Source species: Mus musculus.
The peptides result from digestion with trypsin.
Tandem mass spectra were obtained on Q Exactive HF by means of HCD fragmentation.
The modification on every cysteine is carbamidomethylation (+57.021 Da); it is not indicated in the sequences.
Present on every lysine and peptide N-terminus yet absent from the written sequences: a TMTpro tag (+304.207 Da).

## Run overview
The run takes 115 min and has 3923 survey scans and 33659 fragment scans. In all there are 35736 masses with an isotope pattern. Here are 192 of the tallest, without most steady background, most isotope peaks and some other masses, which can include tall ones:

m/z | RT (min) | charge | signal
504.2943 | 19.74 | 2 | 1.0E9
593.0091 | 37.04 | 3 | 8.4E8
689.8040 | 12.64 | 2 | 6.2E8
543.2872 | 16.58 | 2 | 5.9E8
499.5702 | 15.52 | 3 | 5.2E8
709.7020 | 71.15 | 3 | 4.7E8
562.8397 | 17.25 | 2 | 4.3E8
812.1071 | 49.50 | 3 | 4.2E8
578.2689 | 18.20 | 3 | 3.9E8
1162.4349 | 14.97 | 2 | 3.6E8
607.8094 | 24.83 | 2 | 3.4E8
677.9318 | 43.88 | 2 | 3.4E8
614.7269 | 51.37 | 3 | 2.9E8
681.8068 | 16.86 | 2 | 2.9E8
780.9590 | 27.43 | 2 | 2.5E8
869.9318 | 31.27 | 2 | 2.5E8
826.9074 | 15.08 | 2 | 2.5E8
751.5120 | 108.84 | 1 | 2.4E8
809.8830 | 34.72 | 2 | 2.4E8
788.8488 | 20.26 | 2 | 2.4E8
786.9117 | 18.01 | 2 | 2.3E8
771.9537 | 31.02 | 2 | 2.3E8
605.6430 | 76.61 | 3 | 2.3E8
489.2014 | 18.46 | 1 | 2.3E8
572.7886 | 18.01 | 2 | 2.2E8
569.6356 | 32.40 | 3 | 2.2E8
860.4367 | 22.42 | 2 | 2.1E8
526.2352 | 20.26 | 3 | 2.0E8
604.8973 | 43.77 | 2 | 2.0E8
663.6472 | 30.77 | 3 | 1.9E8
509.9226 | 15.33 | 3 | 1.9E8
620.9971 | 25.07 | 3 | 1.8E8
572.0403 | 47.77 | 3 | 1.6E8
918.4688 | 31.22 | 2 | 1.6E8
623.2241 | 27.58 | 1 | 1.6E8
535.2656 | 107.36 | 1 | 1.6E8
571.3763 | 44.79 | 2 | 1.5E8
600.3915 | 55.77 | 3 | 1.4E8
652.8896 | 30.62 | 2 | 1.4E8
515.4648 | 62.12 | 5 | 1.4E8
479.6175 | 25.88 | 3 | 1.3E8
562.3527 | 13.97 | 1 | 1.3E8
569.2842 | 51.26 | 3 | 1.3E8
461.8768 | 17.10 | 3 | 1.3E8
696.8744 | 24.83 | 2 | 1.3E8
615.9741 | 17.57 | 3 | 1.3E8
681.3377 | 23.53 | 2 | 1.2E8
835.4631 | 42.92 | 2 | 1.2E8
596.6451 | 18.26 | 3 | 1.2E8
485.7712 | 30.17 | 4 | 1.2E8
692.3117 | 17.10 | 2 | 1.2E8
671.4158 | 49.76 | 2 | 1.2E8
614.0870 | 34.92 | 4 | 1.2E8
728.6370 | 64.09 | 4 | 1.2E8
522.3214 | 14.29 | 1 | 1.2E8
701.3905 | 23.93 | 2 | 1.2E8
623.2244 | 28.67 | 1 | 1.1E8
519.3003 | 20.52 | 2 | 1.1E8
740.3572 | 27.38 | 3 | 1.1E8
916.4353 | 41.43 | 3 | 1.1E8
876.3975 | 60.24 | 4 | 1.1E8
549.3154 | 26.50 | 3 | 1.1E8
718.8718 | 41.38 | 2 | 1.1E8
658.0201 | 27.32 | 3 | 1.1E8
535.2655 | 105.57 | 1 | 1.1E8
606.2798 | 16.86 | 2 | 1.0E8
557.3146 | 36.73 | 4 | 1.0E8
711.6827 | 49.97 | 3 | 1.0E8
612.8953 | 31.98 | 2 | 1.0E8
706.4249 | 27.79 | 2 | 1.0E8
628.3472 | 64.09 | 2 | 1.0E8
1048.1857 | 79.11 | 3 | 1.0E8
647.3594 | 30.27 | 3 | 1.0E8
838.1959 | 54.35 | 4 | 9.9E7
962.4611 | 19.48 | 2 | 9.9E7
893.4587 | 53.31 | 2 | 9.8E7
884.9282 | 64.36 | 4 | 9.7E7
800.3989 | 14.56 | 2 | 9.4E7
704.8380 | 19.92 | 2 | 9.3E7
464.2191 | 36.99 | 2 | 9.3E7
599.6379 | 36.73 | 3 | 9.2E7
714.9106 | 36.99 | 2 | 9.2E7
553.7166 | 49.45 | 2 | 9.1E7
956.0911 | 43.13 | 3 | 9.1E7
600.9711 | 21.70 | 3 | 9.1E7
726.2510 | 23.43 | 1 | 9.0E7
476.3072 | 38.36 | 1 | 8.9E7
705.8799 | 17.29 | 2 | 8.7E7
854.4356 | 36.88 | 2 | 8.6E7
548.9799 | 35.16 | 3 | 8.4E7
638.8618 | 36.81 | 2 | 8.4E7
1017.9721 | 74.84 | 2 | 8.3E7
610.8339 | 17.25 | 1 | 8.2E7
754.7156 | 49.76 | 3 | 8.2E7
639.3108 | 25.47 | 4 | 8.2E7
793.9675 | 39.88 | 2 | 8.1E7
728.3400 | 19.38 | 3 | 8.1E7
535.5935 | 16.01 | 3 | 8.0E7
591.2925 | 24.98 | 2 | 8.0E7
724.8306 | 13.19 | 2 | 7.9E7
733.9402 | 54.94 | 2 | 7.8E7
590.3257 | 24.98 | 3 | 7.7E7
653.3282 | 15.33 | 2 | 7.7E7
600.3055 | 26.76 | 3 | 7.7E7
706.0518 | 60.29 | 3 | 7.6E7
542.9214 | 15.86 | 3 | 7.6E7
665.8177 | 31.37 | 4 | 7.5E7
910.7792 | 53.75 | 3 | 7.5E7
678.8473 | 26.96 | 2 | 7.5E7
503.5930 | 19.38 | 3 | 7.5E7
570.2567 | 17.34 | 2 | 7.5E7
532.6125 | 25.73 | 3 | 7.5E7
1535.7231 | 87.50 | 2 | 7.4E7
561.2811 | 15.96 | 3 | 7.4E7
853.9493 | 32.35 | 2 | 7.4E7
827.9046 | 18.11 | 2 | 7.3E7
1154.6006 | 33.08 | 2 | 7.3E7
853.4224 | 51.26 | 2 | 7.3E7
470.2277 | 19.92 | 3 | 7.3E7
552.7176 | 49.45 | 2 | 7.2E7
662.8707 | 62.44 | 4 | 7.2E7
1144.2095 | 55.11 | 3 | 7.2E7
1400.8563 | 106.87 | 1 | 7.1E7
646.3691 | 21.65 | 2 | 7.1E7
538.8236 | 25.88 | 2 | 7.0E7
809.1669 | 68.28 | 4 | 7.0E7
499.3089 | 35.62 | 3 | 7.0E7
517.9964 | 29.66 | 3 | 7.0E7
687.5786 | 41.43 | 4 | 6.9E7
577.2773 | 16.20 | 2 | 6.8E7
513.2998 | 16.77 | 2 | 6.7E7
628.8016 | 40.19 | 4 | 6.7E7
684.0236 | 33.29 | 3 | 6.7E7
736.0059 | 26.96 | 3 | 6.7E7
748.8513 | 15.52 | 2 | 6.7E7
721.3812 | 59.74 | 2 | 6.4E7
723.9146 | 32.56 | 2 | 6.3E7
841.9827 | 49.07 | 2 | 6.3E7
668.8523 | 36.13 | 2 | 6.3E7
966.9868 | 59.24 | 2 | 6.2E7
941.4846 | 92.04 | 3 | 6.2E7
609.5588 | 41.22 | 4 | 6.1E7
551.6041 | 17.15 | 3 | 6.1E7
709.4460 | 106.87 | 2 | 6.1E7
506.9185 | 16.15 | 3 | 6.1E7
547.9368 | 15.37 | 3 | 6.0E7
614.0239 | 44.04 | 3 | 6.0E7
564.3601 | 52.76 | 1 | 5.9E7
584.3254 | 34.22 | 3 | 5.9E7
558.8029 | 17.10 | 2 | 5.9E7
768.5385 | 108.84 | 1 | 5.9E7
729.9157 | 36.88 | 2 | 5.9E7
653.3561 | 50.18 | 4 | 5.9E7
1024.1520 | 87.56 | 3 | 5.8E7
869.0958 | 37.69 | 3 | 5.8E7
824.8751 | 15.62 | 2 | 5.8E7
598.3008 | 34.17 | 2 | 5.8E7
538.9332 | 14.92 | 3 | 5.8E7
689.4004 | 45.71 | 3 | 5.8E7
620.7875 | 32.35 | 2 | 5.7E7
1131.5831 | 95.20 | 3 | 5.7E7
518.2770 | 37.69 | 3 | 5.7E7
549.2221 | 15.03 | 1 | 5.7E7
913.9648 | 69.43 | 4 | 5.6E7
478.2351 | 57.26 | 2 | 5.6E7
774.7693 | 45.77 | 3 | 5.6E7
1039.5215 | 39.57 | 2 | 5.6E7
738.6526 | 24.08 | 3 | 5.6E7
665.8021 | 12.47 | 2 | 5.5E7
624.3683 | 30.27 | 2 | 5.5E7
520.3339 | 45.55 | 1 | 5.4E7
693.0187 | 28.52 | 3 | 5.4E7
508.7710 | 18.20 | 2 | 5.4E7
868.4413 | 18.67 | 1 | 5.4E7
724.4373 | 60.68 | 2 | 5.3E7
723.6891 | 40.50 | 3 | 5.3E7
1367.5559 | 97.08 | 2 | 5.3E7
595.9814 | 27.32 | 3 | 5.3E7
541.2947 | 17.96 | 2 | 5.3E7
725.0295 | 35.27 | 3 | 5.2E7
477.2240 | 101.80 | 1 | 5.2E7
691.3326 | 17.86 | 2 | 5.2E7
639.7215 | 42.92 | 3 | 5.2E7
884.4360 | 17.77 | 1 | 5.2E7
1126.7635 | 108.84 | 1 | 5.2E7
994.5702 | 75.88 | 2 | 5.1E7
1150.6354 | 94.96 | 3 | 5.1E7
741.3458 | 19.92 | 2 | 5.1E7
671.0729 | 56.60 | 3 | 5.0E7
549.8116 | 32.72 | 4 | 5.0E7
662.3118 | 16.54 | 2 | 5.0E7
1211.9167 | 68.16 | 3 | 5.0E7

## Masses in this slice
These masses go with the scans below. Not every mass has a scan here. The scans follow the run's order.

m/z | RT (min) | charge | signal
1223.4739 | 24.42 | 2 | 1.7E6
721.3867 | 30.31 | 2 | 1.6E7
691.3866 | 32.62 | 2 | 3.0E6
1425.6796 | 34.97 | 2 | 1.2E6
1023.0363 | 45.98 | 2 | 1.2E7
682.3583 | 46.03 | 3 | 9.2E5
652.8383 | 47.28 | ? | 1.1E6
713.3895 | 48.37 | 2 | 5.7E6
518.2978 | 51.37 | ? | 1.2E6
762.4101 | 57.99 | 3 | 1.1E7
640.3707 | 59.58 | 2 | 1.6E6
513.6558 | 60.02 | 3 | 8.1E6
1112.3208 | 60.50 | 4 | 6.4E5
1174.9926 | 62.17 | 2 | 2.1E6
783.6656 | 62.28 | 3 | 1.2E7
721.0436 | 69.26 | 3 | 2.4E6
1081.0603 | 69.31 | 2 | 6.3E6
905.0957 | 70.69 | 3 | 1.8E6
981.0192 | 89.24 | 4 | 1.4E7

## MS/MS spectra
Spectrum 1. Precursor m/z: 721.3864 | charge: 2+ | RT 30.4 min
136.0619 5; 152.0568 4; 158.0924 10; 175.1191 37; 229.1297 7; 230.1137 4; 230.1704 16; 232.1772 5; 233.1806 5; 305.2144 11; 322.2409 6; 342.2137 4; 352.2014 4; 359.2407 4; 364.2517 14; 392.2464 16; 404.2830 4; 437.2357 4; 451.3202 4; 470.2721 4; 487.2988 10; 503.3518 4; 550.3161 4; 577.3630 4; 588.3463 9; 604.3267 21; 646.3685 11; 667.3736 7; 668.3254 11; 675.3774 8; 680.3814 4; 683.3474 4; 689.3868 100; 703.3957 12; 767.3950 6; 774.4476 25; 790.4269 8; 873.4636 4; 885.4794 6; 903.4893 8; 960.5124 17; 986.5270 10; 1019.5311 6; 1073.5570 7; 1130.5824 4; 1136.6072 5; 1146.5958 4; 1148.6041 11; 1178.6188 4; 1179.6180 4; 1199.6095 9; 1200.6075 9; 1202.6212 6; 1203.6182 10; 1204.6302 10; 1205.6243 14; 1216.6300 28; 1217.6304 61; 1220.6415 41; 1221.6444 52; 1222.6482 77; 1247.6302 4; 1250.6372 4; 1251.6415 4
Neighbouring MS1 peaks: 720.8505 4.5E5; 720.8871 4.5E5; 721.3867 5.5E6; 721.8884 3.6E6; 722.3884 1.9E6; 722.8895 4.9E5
Peak assignments:
175.1191	y1
359.2407	y3
487.2988	y4
588.3463	y5
675.3774	y6
774.4476	y7
903.4893	y8
392.2464	b1
668.3254	b3
767.3950	b4
158.0924	y1-NH3
229.1297	y2-NH3
342.2137	y3-NH3
470.2721	y4-NH3
885.4794	y8-H2O
986.5270	y9-CH4SO
604.3267	b3-CH4SO
703.3957	b4-CH4SO
790.4269	b5-CH4SO
1019.5311	b7-CH4SO
1250.6372	b9-NH3
364.2517	a1
689.3868	precursor-CH4SO++
305.2144	tag ion
1251.6415	b9-NH3 13C
Best match: SM(ox)EVSTQLAR
Reliability: firm

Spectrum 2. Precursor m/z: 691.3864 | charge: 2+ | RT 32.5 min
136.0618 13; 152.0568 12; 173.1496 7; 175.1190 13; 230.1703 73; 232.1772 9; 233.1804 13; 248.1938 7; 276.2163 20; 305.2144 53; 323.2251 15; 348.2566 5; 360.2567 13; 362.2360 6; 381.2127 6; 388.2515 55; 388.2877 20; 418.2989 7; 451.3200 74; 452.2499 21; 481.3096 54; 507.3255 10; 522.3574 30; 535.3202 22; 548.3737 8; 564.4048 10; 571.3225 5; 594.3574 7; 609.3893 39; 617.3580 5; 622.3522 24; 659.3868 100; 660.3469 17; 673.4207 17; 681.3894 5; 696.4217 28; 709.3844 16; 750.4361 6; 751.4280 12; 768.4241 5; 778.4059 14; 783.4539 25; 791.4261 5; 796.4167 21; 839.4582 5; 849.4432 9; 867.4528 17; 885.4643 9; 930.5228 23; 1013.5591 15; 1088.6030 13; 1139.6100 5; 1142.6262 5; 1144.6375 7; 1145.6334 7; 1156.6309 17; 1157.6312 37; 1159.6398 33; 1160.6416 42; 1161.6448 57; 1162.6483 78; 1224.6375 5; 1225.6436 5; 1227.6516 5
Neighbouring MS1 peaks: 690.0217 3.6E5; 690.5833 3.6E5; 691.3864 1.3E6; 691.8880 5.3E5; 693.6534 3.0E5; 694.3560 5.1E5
Peak assignments:
451.3200	y1
522.3574	y2
609.3893	y3
696.4217	y4
783.4539	y5
930.5228	y6
452.2499	b1
535.3202	b2-CH4SO
622.3522	b3-CH4SO
709.3844	b4-CH4SO
796.4167	b5-CH4SO
867.4528	b6-CH4SO
571.3225	a2
659.3868	precursor-CH4SO++
305.2144	tag ion
Best match: M(ox)FSSSAK
Reliability: firm

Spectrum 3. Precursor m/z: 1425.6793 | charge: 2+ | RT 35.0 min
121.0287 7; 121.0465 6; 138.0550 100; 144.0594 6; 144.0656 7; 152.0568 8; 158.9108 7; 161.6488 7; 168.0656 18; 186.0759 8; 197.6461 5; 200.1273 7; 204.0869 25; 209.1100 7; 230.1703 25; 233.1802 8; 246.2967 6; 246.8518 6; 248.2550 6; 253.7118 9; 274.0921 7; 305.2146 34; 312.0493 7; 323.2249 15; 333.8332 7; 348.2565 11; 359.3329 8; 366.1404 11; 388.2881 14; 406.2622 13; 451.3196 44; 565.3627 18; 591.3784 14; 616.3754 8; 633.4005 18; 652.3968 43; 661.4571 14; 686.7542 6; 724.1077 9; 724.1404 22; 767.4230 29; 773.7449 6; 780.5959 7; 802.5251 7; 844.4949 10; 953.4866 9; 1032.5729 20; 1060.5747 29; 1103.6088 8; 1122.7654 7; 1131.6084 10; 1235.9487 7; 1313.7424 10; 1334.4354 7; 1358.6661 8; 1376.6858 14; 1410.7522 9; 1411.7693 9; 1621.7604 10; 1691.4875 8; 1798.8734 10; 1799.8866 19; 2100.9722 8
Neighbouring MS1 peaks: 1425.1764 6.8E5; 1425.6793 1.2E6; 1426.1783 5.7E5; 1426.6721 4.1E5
Peak assignments:
451.3196	y1
565.3627	y2
652.3968	y3
767.4230	y4
953.4866	y6
406.2622	b1
633.4005	b3
844.4949	b5
1060.5747	b7
1131.6084	b8
616.3754	b3-NH3
1032.5729	a7
1103.6088	a8
305.2146	tag ion
Best match: TARPNSEAPLS(ph)GSEDADDSNK isolated at M+1
Reliability: tentative
Runners-up: TARPNSEAPLSGS(ph)EDADDSNK isolated at M+1 - speculative

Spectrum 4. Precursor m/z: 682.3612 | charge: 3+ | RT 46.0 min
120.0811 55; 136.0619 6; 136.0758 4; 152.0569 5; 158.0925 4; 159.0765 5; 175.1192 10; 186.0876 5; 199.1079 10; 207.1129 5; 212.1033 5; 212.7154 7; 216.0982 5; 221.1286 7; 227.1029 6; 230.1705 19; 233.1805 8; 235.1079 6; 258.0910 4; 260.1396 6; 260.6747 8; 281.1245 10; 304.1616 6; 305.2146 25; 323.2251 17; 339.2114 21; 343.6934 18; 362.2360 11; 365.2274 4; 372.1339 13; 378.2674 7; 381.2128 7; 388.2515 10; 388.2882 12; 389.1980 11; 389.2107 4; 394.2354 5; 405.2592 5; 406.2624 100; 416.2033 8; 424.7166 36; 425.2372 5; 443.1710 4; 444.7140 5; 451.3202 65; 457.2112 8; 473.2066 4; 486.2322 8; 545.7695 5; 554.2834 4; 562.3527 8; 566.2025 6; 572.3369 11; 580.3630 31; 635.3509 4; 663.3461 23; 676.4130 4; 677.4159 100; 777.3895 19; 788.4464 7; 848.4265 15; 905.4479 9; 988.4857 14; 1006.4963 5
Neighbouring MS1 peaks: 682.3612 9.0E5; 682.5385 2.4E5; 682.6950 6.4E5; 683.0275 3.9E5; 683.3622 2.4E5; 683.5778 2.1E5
Peak assignments:
451.3202	y1
580.3630	y2
677.4159	y3
339.2114	y3++
406.2624	b1
663.3461	b3
777.3895	b4
848.4265	b5
905.4479	b6
1006.4963	b7
562.3527	y2-H2O
788.4464	y4-NH3
394.2354	y4-H2O++
988.4857	b7-H2O
378.2674	a1
635.3509	a3
158.0925	internal NA-CO
159.0765	internal GT
186.0876	internal NA
199.1079	internal PE-CO
207.1129	internal FS-CO
216.0982	internal SQ
227.1029	internal PE
235.1079	internal FS
258.0910	internal PC
372.1339	internal PCN
443.1710	internal PCNA
120.0811	Imm-F
305.2146	tag ion
Best match: TPCNAGTFSQPEK
Reliability: firm

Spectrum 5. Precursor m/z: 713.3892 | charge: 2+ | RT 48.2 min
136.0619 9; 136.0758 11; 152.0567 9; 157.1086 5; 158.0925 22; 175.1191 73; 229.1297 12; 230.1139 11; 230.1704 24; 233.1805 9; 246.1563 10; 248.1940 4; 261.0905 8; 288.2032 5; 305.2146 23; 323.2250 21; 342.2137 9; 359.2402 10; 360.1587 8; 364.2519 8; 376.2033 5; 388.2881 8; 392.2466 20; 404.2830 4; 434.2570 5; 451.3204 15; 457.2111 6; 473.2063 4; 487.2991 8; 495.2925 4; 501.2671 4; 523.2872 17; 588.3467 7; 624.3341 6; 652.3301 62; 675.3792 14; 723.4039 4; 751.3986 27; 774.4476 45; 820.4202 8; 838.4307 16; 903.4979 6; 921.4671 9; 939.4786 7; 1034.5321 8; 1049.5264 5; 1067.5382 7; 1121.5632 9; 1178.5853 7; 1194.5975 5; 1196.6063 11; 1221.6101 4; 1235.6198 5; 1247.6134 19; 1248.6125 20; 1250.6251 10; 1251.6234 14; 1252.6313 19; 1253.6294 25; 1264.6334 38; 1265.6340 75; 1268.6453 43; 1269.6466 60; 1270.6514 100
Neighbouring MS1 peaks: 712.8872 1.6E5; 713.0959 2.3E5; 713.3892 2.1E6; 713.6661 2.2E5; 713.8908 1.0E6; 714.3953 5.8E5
Against scan 1, the neutral mass is about 15.99 Da lighter. Recurring here: scan 1's b1, y1, y3, y4, y5, y6, y7 and y8. Shifted by that mass: scan 1's b3 to 652.3301, b4 to 751.3986.
Peak assignments:
175.1191	y1
246.1563	y2
359.2402	y3
487.2991	y4
588.3467	y5
675.3792	y6
774.4476	y7
903.4979	y8
1034.5321	y9
392.2466	b1
523.2872	b2
652.3301	b3
751.3986	b4
838.4307	b5
939.4786	b6
1067.5382	b7
157.1086	y1-H2O
158.0925	y1-NH3
229.1297	y2-NH3
342.2137	y3-NH3
820.4202	b5-H2O
921.4671	b6-H2O
1049.5264	b7-H2O
364.2519	a1
495.2925	a2
624.3341	a3
723.4039	a4
360.1587	internal MEV
305.2146	tag ion
Best match: SMEVSTQLAR
Reliability: firm

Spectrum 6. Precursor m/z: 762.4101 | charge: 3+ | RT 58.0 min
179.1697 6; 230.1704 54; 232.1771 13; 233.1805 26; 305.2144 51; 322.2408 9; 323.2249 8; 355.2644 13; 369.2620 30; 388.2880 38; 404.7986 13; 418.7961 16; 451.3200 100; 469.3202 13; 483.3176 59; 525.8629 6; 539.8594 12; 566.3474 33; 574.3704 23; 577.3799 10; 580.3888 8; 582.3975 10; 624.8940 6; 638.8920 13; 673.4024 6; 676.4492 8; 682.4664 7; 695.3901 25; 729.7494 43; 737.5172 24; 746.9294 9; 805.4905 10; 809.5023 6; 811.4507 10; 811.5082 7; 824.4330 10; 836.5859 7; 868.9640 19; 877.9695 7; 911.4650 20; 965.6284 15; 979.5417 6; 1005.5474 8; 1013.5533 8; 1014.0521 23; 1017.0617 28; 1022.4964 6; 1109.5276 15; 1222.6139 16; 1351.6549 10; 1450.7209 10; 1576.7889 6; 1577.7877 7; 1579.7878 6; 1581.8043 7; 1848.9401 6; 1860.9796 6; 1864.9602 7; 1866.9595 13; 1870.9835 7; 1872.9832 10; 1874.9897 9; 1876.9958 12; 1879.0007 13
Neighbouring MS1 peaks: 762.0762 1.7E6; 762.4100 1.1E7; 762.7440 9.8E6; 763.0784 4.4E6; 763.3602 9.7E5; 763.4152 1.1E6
Peak assignments:
451.3200	y1
566.3474	y2
695.3901	y3
824.4330	y4
911.4650	y5
737.5172	b1
369.2620	b1++
836.5859	b2
418.7961	b2++
965.6284	b3
483.3176	b3++
539.8594	b4++
1022.4964	y6-H2O
1109.5276	y7-H3PO4
1222.6139	y8-H3PO4
1351.6549	y9-H3PO4
1450.7209	y10-H3PO4
574.3704	b5-H3PO4++
638.8920	b6-H3PO4++
746.9294	b8-H3PO4++
811.4507	b9-H3PO4++
868.9640	b10-H3PO4++
729.7494	precursor-H3PO4+++
305.2144	tag ion
Best match: KVELS(ph)ESEEDK
Reliability: firm

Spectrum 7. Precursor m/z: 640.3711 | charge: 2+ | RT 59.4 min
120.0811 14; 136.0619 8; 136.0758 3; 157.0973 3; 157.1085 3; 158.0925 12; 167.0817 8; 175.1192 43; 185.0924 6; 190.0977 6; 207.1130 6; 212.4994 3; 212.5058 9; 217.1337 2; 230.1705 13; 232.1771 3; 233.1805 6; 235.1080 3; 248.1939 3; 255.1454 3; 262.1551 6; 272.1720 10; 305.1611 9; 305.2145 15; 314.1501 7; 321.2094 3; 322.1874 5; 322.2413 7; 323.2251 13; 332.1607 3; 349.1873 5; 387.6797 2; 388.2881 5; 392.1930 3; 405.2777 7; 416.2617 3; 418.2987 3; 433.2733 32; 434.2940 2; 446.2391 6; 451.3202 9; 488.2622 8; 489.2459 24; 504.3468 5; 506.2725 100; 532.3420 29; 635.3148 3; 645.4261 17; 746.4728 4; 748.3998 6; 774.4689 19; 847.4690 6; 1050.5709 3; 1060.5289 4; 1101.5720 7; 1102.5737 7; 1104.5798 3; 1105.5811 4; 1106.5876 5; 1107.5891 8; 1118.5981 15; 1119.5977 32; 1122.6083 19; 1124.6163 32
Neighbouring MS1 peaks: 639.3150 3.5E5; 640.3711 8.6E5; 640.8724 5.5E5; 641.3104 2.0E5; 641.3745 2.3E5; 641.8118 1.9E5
Peak assignments:
175.1192	y1
322.1874	y2
506.2725	y4
635.3148	y5
748.3998	y6
847.4690	y7
433.2733	b1
532.3420	b2
645.4261	b3
774.4689	b4
157.1085	y1-H2O
158.0925	y1-NH3
305.1611	y2-NH3
392.1930	y3-NH3
488.2622	y4-H2O
489.2459	y4-NH3
405.2777	a1
504.3468	a2
746.4728	a4
157.0973	internal PS-CO
167.0817	internal PS-H2O
185.0924	internal PS
207.1130	internal SF-CO
235.1080	internal SF
314.1501	internal PSF-H2O
332.1607	internal PSF
120.0811	Imm-F
305.2145	tag ion
Best match: QVLEPSFR
Reliability: firm

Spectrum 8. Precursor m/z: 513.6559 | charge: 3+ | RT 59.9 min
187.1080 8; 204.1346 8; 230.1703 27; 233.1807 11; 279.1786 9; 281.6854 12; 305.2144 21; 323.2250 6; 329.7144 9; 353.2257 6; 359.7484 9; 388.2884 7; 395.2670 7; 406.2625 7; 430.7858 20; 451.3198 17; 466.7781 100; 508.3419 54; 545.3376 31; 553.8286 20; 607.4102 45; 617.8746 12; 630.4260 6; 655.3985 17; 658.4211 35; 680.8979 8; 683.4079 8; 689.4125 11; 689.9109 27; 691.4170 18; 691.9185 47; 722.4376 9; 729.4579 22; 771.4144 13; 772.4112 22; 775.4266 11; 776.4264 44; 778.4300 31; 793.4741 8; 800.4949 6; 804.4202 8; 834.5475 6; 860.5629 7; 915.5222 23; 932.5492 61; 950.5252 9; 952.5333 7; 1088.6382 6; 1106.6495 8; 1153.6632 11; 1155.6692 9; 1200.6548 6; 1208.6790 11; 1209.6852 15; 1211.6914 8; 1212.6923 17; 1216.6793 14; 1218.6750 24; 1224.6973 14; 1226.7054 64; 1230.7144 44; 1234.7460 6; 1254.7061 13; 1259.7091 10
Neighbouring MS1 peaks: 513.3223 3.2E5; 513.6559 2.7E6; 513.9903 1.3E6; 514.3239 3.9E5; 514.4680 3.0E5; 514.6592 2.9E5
Peak assignments:
451.3198	y1
508.3419	y2
607.4102	y3
722.4376	y4
793.4741	y5
406.2625	b1
281.6854	b2++
932.5492	b6
466.7781	b6++
1088.6382	b8
545.3376	b2-NH3
658.4211	b3-NH3
329.7144	b3-NH3++
729.4579	b4-NH3
800.4949	b5-NH3
915.5222	b6-NH3
305.2144	tag ion
Best match: TRLAADVGK
Reliability: firm

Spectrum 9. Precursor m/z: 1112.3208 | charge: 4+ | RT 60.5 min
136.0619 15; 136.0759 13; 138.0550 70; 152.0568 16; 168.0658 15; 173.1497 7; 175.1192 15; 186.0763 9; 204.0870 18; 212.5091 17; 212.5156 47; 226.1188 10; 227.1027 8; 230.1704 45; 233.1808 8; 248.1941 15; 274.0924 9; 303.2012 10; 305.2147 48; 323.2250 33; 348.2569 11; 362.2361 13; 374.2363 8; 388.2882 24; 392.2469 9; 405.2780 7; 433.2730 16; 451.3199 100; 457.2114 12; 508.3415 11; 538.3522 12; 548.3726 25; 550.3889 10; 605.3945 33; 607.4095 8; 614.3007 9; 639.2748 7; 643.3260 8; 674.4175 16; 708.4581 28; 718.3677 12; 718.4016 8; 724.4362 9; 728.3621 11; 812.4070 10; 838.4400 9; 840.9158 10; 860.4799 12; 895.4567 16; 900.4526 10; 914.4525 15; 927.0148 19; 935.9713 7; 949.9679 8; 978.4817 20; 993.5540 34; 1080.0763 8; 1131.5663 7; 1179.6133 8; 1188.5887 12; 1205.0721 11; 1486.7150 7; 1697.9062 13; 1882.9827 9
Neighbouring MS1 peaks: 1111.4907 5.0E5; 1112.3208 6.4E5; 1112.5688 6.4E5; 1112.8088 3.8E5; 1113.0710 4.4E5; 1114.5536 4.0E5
Peak assignments:
451.3199	y1
550.3889	y2
607.4095	y3
708.4581	y4
993.5540	y7
1179.6133	y9
927.0148	y13++
362.2361	b1
433.2730	b2
718.3677	b5
1131.5663	b9
1188.5887	b10
643.3260	b11++
728.3621	b13++
812.4070	b15++
840.9158	b16++
914.4525	b17++
949.9679	b18++
978.4817	b19++
1205.0721	b24++
405.2780	a2
226.1188	internal AGP
674.4175	internal P(ox)GAK
860.4799	internal P(ox)GAKGE
305.2147	tag ion
Best match: GAP(ox)GDRGEAGPP(ox)GPAGFAGPP(ox)GADGQP(ox)GAKGEP(ox)GDTGVK
Reliability: fair

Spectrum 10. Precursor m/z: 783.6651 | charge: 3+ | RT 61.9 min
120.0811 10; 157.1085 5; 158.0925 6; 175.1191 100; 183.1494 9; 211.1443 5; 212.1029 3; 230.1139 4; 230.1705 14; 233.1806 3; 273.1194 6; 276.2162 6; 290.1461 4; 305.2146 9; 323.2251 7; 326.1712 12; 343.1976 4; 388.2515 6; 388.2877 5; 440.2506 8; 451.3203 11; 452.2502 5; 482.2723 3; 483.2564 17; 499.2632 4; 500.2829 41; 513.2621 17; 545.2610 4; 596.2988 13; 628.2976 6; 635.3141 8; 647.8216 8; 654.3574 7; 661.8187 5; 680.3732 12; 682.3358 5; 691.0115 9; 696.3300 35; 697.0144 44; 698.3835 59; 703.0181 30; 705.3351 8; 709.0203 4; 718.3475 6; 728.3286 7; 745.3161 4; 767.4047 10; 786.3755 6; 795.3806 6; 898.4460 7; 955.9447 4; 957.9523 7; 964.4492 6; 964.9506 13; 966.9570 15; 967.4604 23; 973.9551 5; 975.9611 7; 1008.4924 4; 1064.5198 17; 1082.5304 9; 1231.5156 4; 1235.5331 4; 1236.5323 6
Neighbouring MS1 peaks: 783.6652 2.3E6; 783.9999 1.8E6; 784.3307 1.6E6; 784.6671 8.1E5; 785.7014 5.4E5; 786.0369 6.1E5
Peak assignments:
175.1191	y1
290.1461	y2
500.2829	y4
698.3835	y6
452.2502	b1
157.1085	y1-H2O
158.0925	y1-NH3
273.1194	y2-NH3
482.2723	y4-H2O
483.2564	y4-NH3
680.3732	y6-H2O
767.4047	y7-H3PO4
898.4460	y8-H3PO4
1082.5304	y10-H3PO4
628.2976	b8-H3PO4++
326.1712	internal PLD
120.0811	Imm-F
305.2146	tag ion
Best match: M(ox)S(ph)CFSRPSMS(ph)PTPLDR
Reliability: fair
Runners-up: M(ox)SCFS(ph)RPSMS(ph)PTPLDR - speculative

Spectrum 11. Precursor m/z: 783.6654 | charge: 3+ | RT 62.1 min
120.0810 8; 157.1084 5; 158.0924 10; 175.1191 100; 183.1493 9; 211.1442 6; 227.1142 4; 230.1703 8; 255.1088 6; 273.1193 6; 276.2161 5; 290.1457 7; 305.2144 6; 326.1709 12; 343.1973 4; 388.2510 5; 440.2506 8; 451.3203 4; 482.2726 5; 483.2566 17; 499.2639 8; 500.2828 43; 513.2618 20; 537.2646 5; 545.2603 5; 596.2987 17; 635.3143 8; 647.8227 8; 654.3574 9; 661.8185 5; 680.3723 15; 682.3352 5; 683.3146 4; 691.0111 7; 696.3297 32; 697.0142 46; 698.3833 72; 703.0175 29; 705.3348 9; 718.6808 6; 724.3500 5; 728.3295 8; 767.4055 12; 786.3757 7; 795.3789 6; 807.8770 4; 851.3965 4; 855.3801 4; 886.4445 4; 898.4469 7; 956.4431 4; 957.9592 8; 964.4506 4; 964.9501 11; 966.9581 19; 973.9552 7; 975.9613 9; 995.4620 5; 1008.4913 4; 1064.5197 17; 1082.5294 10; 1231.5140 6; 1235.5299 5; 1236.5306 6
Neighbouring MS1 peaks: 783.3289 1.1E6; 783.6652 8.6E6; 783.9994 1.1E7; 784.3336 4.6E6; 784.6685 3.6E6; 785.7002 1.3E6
Peak assignments:
175.1191	y1
290.1457	y2
500.2828	y4
698.3833	y6
683.3146	b3
537.2646	b6++
157.1084	y1-H2O
158.0924	y1-NH3
273.1193	y2-NH3
482.2726	y4-H2O
483.2566	y4-NH3
680.3723	y6-H2O
767.4055	y7-H3PO4
326.1709	internal PLD
120.0810	Imm-F
305.2144	tag ion
Best match: MSCFSRPS(ph)M(ox)S(ph)PTPLDR
Reliability: fair
Runners-up: MSCFS(ph)RPSM(ox)S(ph)PTPLDR - speculative

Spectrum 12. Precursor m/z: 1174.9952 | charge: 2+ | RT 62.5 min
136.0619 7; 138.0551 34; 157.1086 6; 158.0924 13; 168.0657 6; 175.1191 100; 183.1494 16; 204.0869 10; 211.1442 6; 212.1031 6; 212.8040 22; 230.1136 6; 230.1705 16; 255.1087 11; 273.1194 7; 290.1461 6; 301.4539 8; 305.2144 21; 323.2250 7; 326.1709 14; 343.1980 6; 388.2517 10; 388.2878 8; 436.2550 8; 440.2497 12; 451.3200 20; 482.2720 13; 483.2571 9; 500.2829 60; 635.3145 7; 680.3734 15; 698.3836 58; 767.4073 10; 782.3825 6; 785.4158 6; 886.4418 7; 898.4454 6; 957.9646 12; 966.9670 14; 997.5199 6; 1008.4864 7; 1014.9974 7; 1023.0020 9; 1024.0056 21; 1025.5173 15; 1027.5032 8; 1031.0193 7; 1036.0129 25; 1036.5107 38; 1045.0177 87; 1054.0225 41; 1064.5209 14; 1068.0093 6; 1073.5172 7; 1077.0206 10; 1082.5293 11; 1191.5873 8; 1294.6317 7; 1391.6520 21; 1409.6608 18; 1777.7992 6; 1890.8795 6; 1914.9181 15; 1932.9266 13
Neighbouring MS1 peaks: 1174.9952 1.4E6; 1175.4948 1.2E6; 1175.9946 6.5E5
Peak assignments:
175.1191	y1
290.1461	y2
500.2829	y4
698.3836	y6
436.2550	b1
1073.5172	b6
157.1086	y1-H2O
158.0924	y1-NH3
273.1194	y2-NH3
482.2720	y4-H2O
483.2571	y4-NH3
680.3734	y6-H2O
767.4073	y7-H3PO4
326.1709	internal PLD
305.2144	tag ion
Best match: MSCFSRPS(ph)M(ox)S(ph)PTPLDR
Reliability: tentative
Runners-up: M(ox)SCFSRPS(ph)MS(ph)PTPLDR - speculative; MS(ph)CFSRPSM(ox)S(ph)PTPLDR - speculative; MSCFS(ph)RPSM(ox)S(ph)PTPLDR - speculative

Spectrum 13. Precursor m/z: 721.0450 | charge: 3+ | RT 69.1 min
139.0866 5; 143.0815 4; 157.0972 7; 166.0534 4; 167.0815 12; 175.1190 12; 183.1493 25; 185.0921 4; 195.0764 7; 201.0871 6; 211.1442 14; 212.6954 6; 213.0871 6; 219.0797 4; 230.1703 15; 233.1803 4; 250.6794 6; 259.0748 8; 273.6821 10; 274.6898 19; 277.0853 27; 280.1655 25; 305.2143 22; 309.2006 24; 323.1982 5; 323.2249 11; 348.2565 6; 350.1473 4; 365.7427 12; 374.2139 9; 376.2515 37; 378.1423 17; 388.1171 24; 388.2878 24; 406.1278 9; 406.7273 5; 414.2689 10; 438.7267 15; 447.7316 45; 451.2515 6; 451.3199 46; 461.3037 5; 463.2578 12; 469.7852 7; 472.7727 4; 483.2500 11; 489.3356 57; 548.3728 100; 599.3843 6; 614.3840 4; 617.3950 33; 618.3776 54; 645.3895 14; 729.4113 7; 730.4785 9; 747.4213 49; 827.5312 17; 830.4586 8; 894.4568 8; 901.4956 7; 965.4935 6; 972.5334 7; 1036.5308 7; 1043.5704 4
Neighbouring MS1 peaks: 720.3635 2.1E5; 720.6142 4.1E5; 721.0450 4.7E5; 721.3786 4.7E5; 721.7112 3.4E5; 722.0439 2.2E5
Peak assignments:
451.3199	y1
548.3728	y2
274.6898	y2++
463.2578	y5++
376.2515	b1
489.3356	b2
618.3776	b3
747.4213	b4
894.4568	b5
965.4935	b6
1036.5308	b7
617.3950	y3-H3PO4
309.2006	y3-H3PO4++
730.4785	y4-H3PO4
365.7427	y4-H3PO4++
827.5312	y5-H3PO4
414.2689	y5-H3PO4++
729.4113	b4-H2O
830.4586	b5-CH4SO
901.4956	b6-CH4SO
972.5334	b7-CH4SO
1043.5704	b8-CH4SO
348.2565	a1
143.0815	internal AA
183.1493	internal PL-CO
201.0871	internal AE
211.1442	internal PL
219.0797	internal M(ox)A
259.0748	internal EM(ox)-H2O
277.0853	internal EM(ox)
378.1423	internal PLS(ph)
388.1171	internal EEM(ox)-H2O
406.1278	internal EEM(ox)
305.2143	tag ion
Best match: ALEEM(ox)AAAEPLS(ph)PK
Reliability: firm

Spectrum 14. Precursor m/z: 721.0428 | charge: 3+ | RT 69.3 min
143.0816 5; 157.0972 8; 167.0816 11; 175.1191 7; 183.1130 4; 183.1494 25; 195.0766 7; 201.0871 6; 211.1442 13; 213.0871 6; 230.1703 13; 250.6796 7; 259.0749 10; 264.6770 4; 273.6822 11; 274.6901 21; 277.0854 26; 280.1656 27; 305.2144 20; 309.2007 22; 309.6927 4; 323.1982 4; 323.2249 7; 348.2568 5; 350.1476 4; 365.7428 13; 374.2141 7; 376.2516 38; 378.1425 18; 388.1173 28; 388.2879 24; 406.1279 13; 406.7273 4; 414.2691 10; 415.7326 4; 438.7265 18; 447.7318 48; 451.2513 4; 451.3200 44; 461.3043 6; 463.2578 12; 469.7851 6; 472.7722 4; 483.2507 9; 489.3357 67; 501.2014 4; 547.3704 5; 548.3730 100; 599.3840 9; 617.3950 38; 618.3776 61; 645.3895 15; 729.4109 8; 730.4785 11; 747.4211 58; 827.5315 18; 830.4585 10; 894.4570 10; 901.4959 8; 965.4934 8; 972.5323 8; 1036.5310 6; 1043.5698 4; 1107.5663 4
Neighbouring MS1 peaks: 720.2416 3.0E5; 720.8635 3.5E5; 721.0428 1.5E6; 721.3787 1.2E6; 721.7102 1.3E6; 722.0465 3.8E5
The same precursor as scan 13 and at about the same time. Shared peaks include that scan's b4, b5, b6, b7, y1, y2, y2++ and y5++.
Peak assignments:
451.3200	y1
548.3730	y2
274.6901	y2++
463.2578	y5++
376.2516	b1
489.3357	b2
618.3776	b3
747.4211	b4
894.4570	b5
965.4934	b6
1036.5310	b7
1107.5663	b8
617.3950	y3-H3PO4
309.2007	y3-H3PO4++
730.4785	y4-H3PO4
365.7428	y4-H3PO4++
827.5315	y5-H3PO4
414.2691	y5-H3PO4++
729.4109	b4-H2O
830.4585	b5-CH4SO
901.4959	b6-CH4SO
972.5323	b7-CH4SO
1043.5698	b8-CH4SO
348.2568	a1
143.0816	internal AA
183.1494	internal PL-CO
201.0871	internal AE
211.1442	internal PL
259.0749	internal EM(ox)-H2O
277.0854	internal EM(ox)
378.1425	internal PLS(ph)
388.1173	internal EEM(ox)-H2O
406.1279	internal EEM(ox)
305.2144	tag ion
Best match: ALEEM(ox)AAAEPLS(ph)PK
Reliability: firm

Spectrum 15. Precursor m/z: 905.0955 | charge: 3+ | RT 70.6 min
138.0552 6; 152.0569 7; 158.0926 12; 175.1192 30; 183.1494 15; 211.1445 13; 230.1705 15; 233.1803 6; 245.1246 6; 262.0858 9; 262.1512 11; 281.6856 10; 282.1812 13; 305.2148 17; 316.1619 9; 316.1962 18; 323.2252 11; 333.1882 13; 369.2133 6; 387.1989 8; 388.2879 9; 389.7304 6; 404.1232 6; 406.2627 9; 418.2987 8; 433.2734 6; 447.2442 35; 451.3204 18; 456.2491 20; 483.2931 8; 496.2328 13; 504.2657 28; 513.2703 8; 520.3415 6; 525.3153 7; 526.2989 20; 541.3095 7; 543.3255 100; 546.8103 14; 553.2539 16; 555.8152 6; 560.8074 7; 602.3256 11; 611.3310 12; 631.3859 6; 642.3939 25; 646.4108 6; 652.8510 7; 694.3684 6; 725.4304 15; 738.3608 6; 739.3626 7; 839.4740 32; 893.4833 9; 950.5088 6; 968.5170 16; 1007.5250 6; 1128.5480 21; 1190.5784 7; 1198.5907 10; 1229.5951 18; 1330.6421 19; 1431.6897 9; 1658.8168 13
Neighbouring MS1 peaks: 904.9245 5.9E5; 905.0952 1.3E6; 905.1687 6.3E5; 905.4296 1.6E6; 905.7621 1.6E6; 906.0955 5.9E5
Peak assignments:
175.1192	y1
262.1512	y2
333.1882	y3
543.3255	y5
642.3939	y6
406.2627	b1
281.6856	b2++
496.2328	b5++
553.2539	b6++
158.0926	y1-NH3
245.1246	y2-NH3
316.1619	y3-NH3
525.3153	y5-H2O
526.2989	y5-NH3
725.4304	y7-CH4SO
839.4740	y8-CH4SO
968.5170	y9-CH4SO
1128.5480	y10-CH4SO
1229.5951	y11-CH4SO
1330.6421	y12-CH4SO
1431.6897	y13-CH4SO
1658.8168	y15-CH4SO
631.3859	b3-H3PO4
316.1962	b3-H3PO4++
389.7304	b4-H3PO4++
893.4833	b5-H3PO4
447.2442	b5-H3PO4++
1007.5250	b6-H3PO4
504.2657	b6-H3PO4++
560.8074	b7-H3PO4++
611.3310	b8-H3PO4++
183.1494	internal PL-CO
211.1445	internal PL
262.0858	internal TC
282.1812	internal PLA
369.2133	internal PLAS
404.1232	internal CEN
305.2148	tag ion
Best match: TRS(ph)FDNLTTTCENM(ox)VPLASR
Reliability: firm

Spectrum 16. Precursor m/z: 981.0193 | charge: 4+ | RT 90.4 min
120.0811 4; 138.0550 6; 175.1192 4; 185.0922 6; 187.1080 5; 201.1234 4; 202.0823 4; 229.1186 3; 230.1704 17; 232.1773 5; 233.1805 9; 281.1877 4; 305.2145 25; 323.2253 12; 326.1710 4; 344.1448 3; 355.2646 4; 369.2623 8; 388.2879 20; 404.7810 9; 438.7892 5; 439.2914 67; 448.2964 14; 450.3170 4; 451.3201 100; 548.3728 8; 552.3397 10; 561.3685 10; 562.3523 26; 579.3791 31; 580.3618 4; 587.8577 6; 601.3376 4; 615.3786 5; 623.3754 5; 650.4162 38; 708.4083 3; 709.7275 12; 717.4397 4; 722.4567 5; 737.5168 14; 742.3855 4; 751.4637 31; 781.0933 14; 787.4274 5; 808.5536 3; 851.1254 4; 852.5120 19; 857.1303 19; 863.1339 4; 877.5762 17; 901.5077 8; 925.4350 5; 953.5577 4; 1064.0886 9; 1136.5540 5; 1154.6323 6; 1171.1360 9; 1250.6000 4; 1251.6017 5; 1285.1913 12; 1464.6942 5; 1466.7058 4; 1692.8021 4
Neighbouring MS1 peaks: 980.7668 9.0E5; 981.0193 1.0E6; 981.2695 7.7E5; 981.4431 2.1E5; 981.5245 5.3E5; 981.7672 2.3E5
Peak assignments: none made
Best match: unknown

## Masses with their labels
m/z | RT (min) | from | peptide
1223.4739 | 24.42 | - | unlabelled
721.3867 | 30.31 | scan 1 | SM(ox)EVSTQLAR
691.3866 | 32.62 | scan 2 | M(ox)FSSSAK
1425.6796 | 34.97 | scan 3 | TARPNSEAPLS(ph)GSEDADDSNK isolated at M+1 (site uncertain)
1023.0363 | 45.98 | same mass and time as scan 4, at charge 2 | TPCNAGTFSQPEK
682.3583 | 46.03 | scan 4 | TPCNAGTFSQPEK
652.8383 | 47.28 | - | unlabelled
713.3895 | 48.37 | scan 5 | SMEVSTQLAR
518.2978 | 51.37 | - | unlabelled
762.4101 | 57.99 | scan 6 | KVELS(ph)ESEEDK
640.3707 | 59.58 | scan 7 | QVLEPSFR
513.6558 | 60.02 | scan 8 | TRLAADVGK
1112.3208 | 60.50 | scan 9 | GAP(ox)GDRGEAGPP(ox)GPAGFAGPP(ox)GADGQP(ox)GAKGEP(ox)GDTGVK (uncertain)
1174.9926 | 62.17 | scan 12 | MSCFSRPS(ph)M(ox)S(ph)PTPLDR (uncertain)
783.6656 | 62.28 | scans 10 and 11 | M(ox)S(ph)CFSRPSMS(ph)PTPLDR (site uncertain)
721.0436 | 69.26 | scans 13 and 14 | ALEEM(ox)AAAEPLS(ph)PK
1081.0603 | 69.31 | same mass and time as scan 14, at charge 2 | ALEEM(ox)AAAEPLS(ph)PK
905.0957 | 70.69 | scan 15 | TRS(ph)FDNLTTTCENM(ox)VPLASR
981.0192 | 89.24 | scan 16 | unlabelled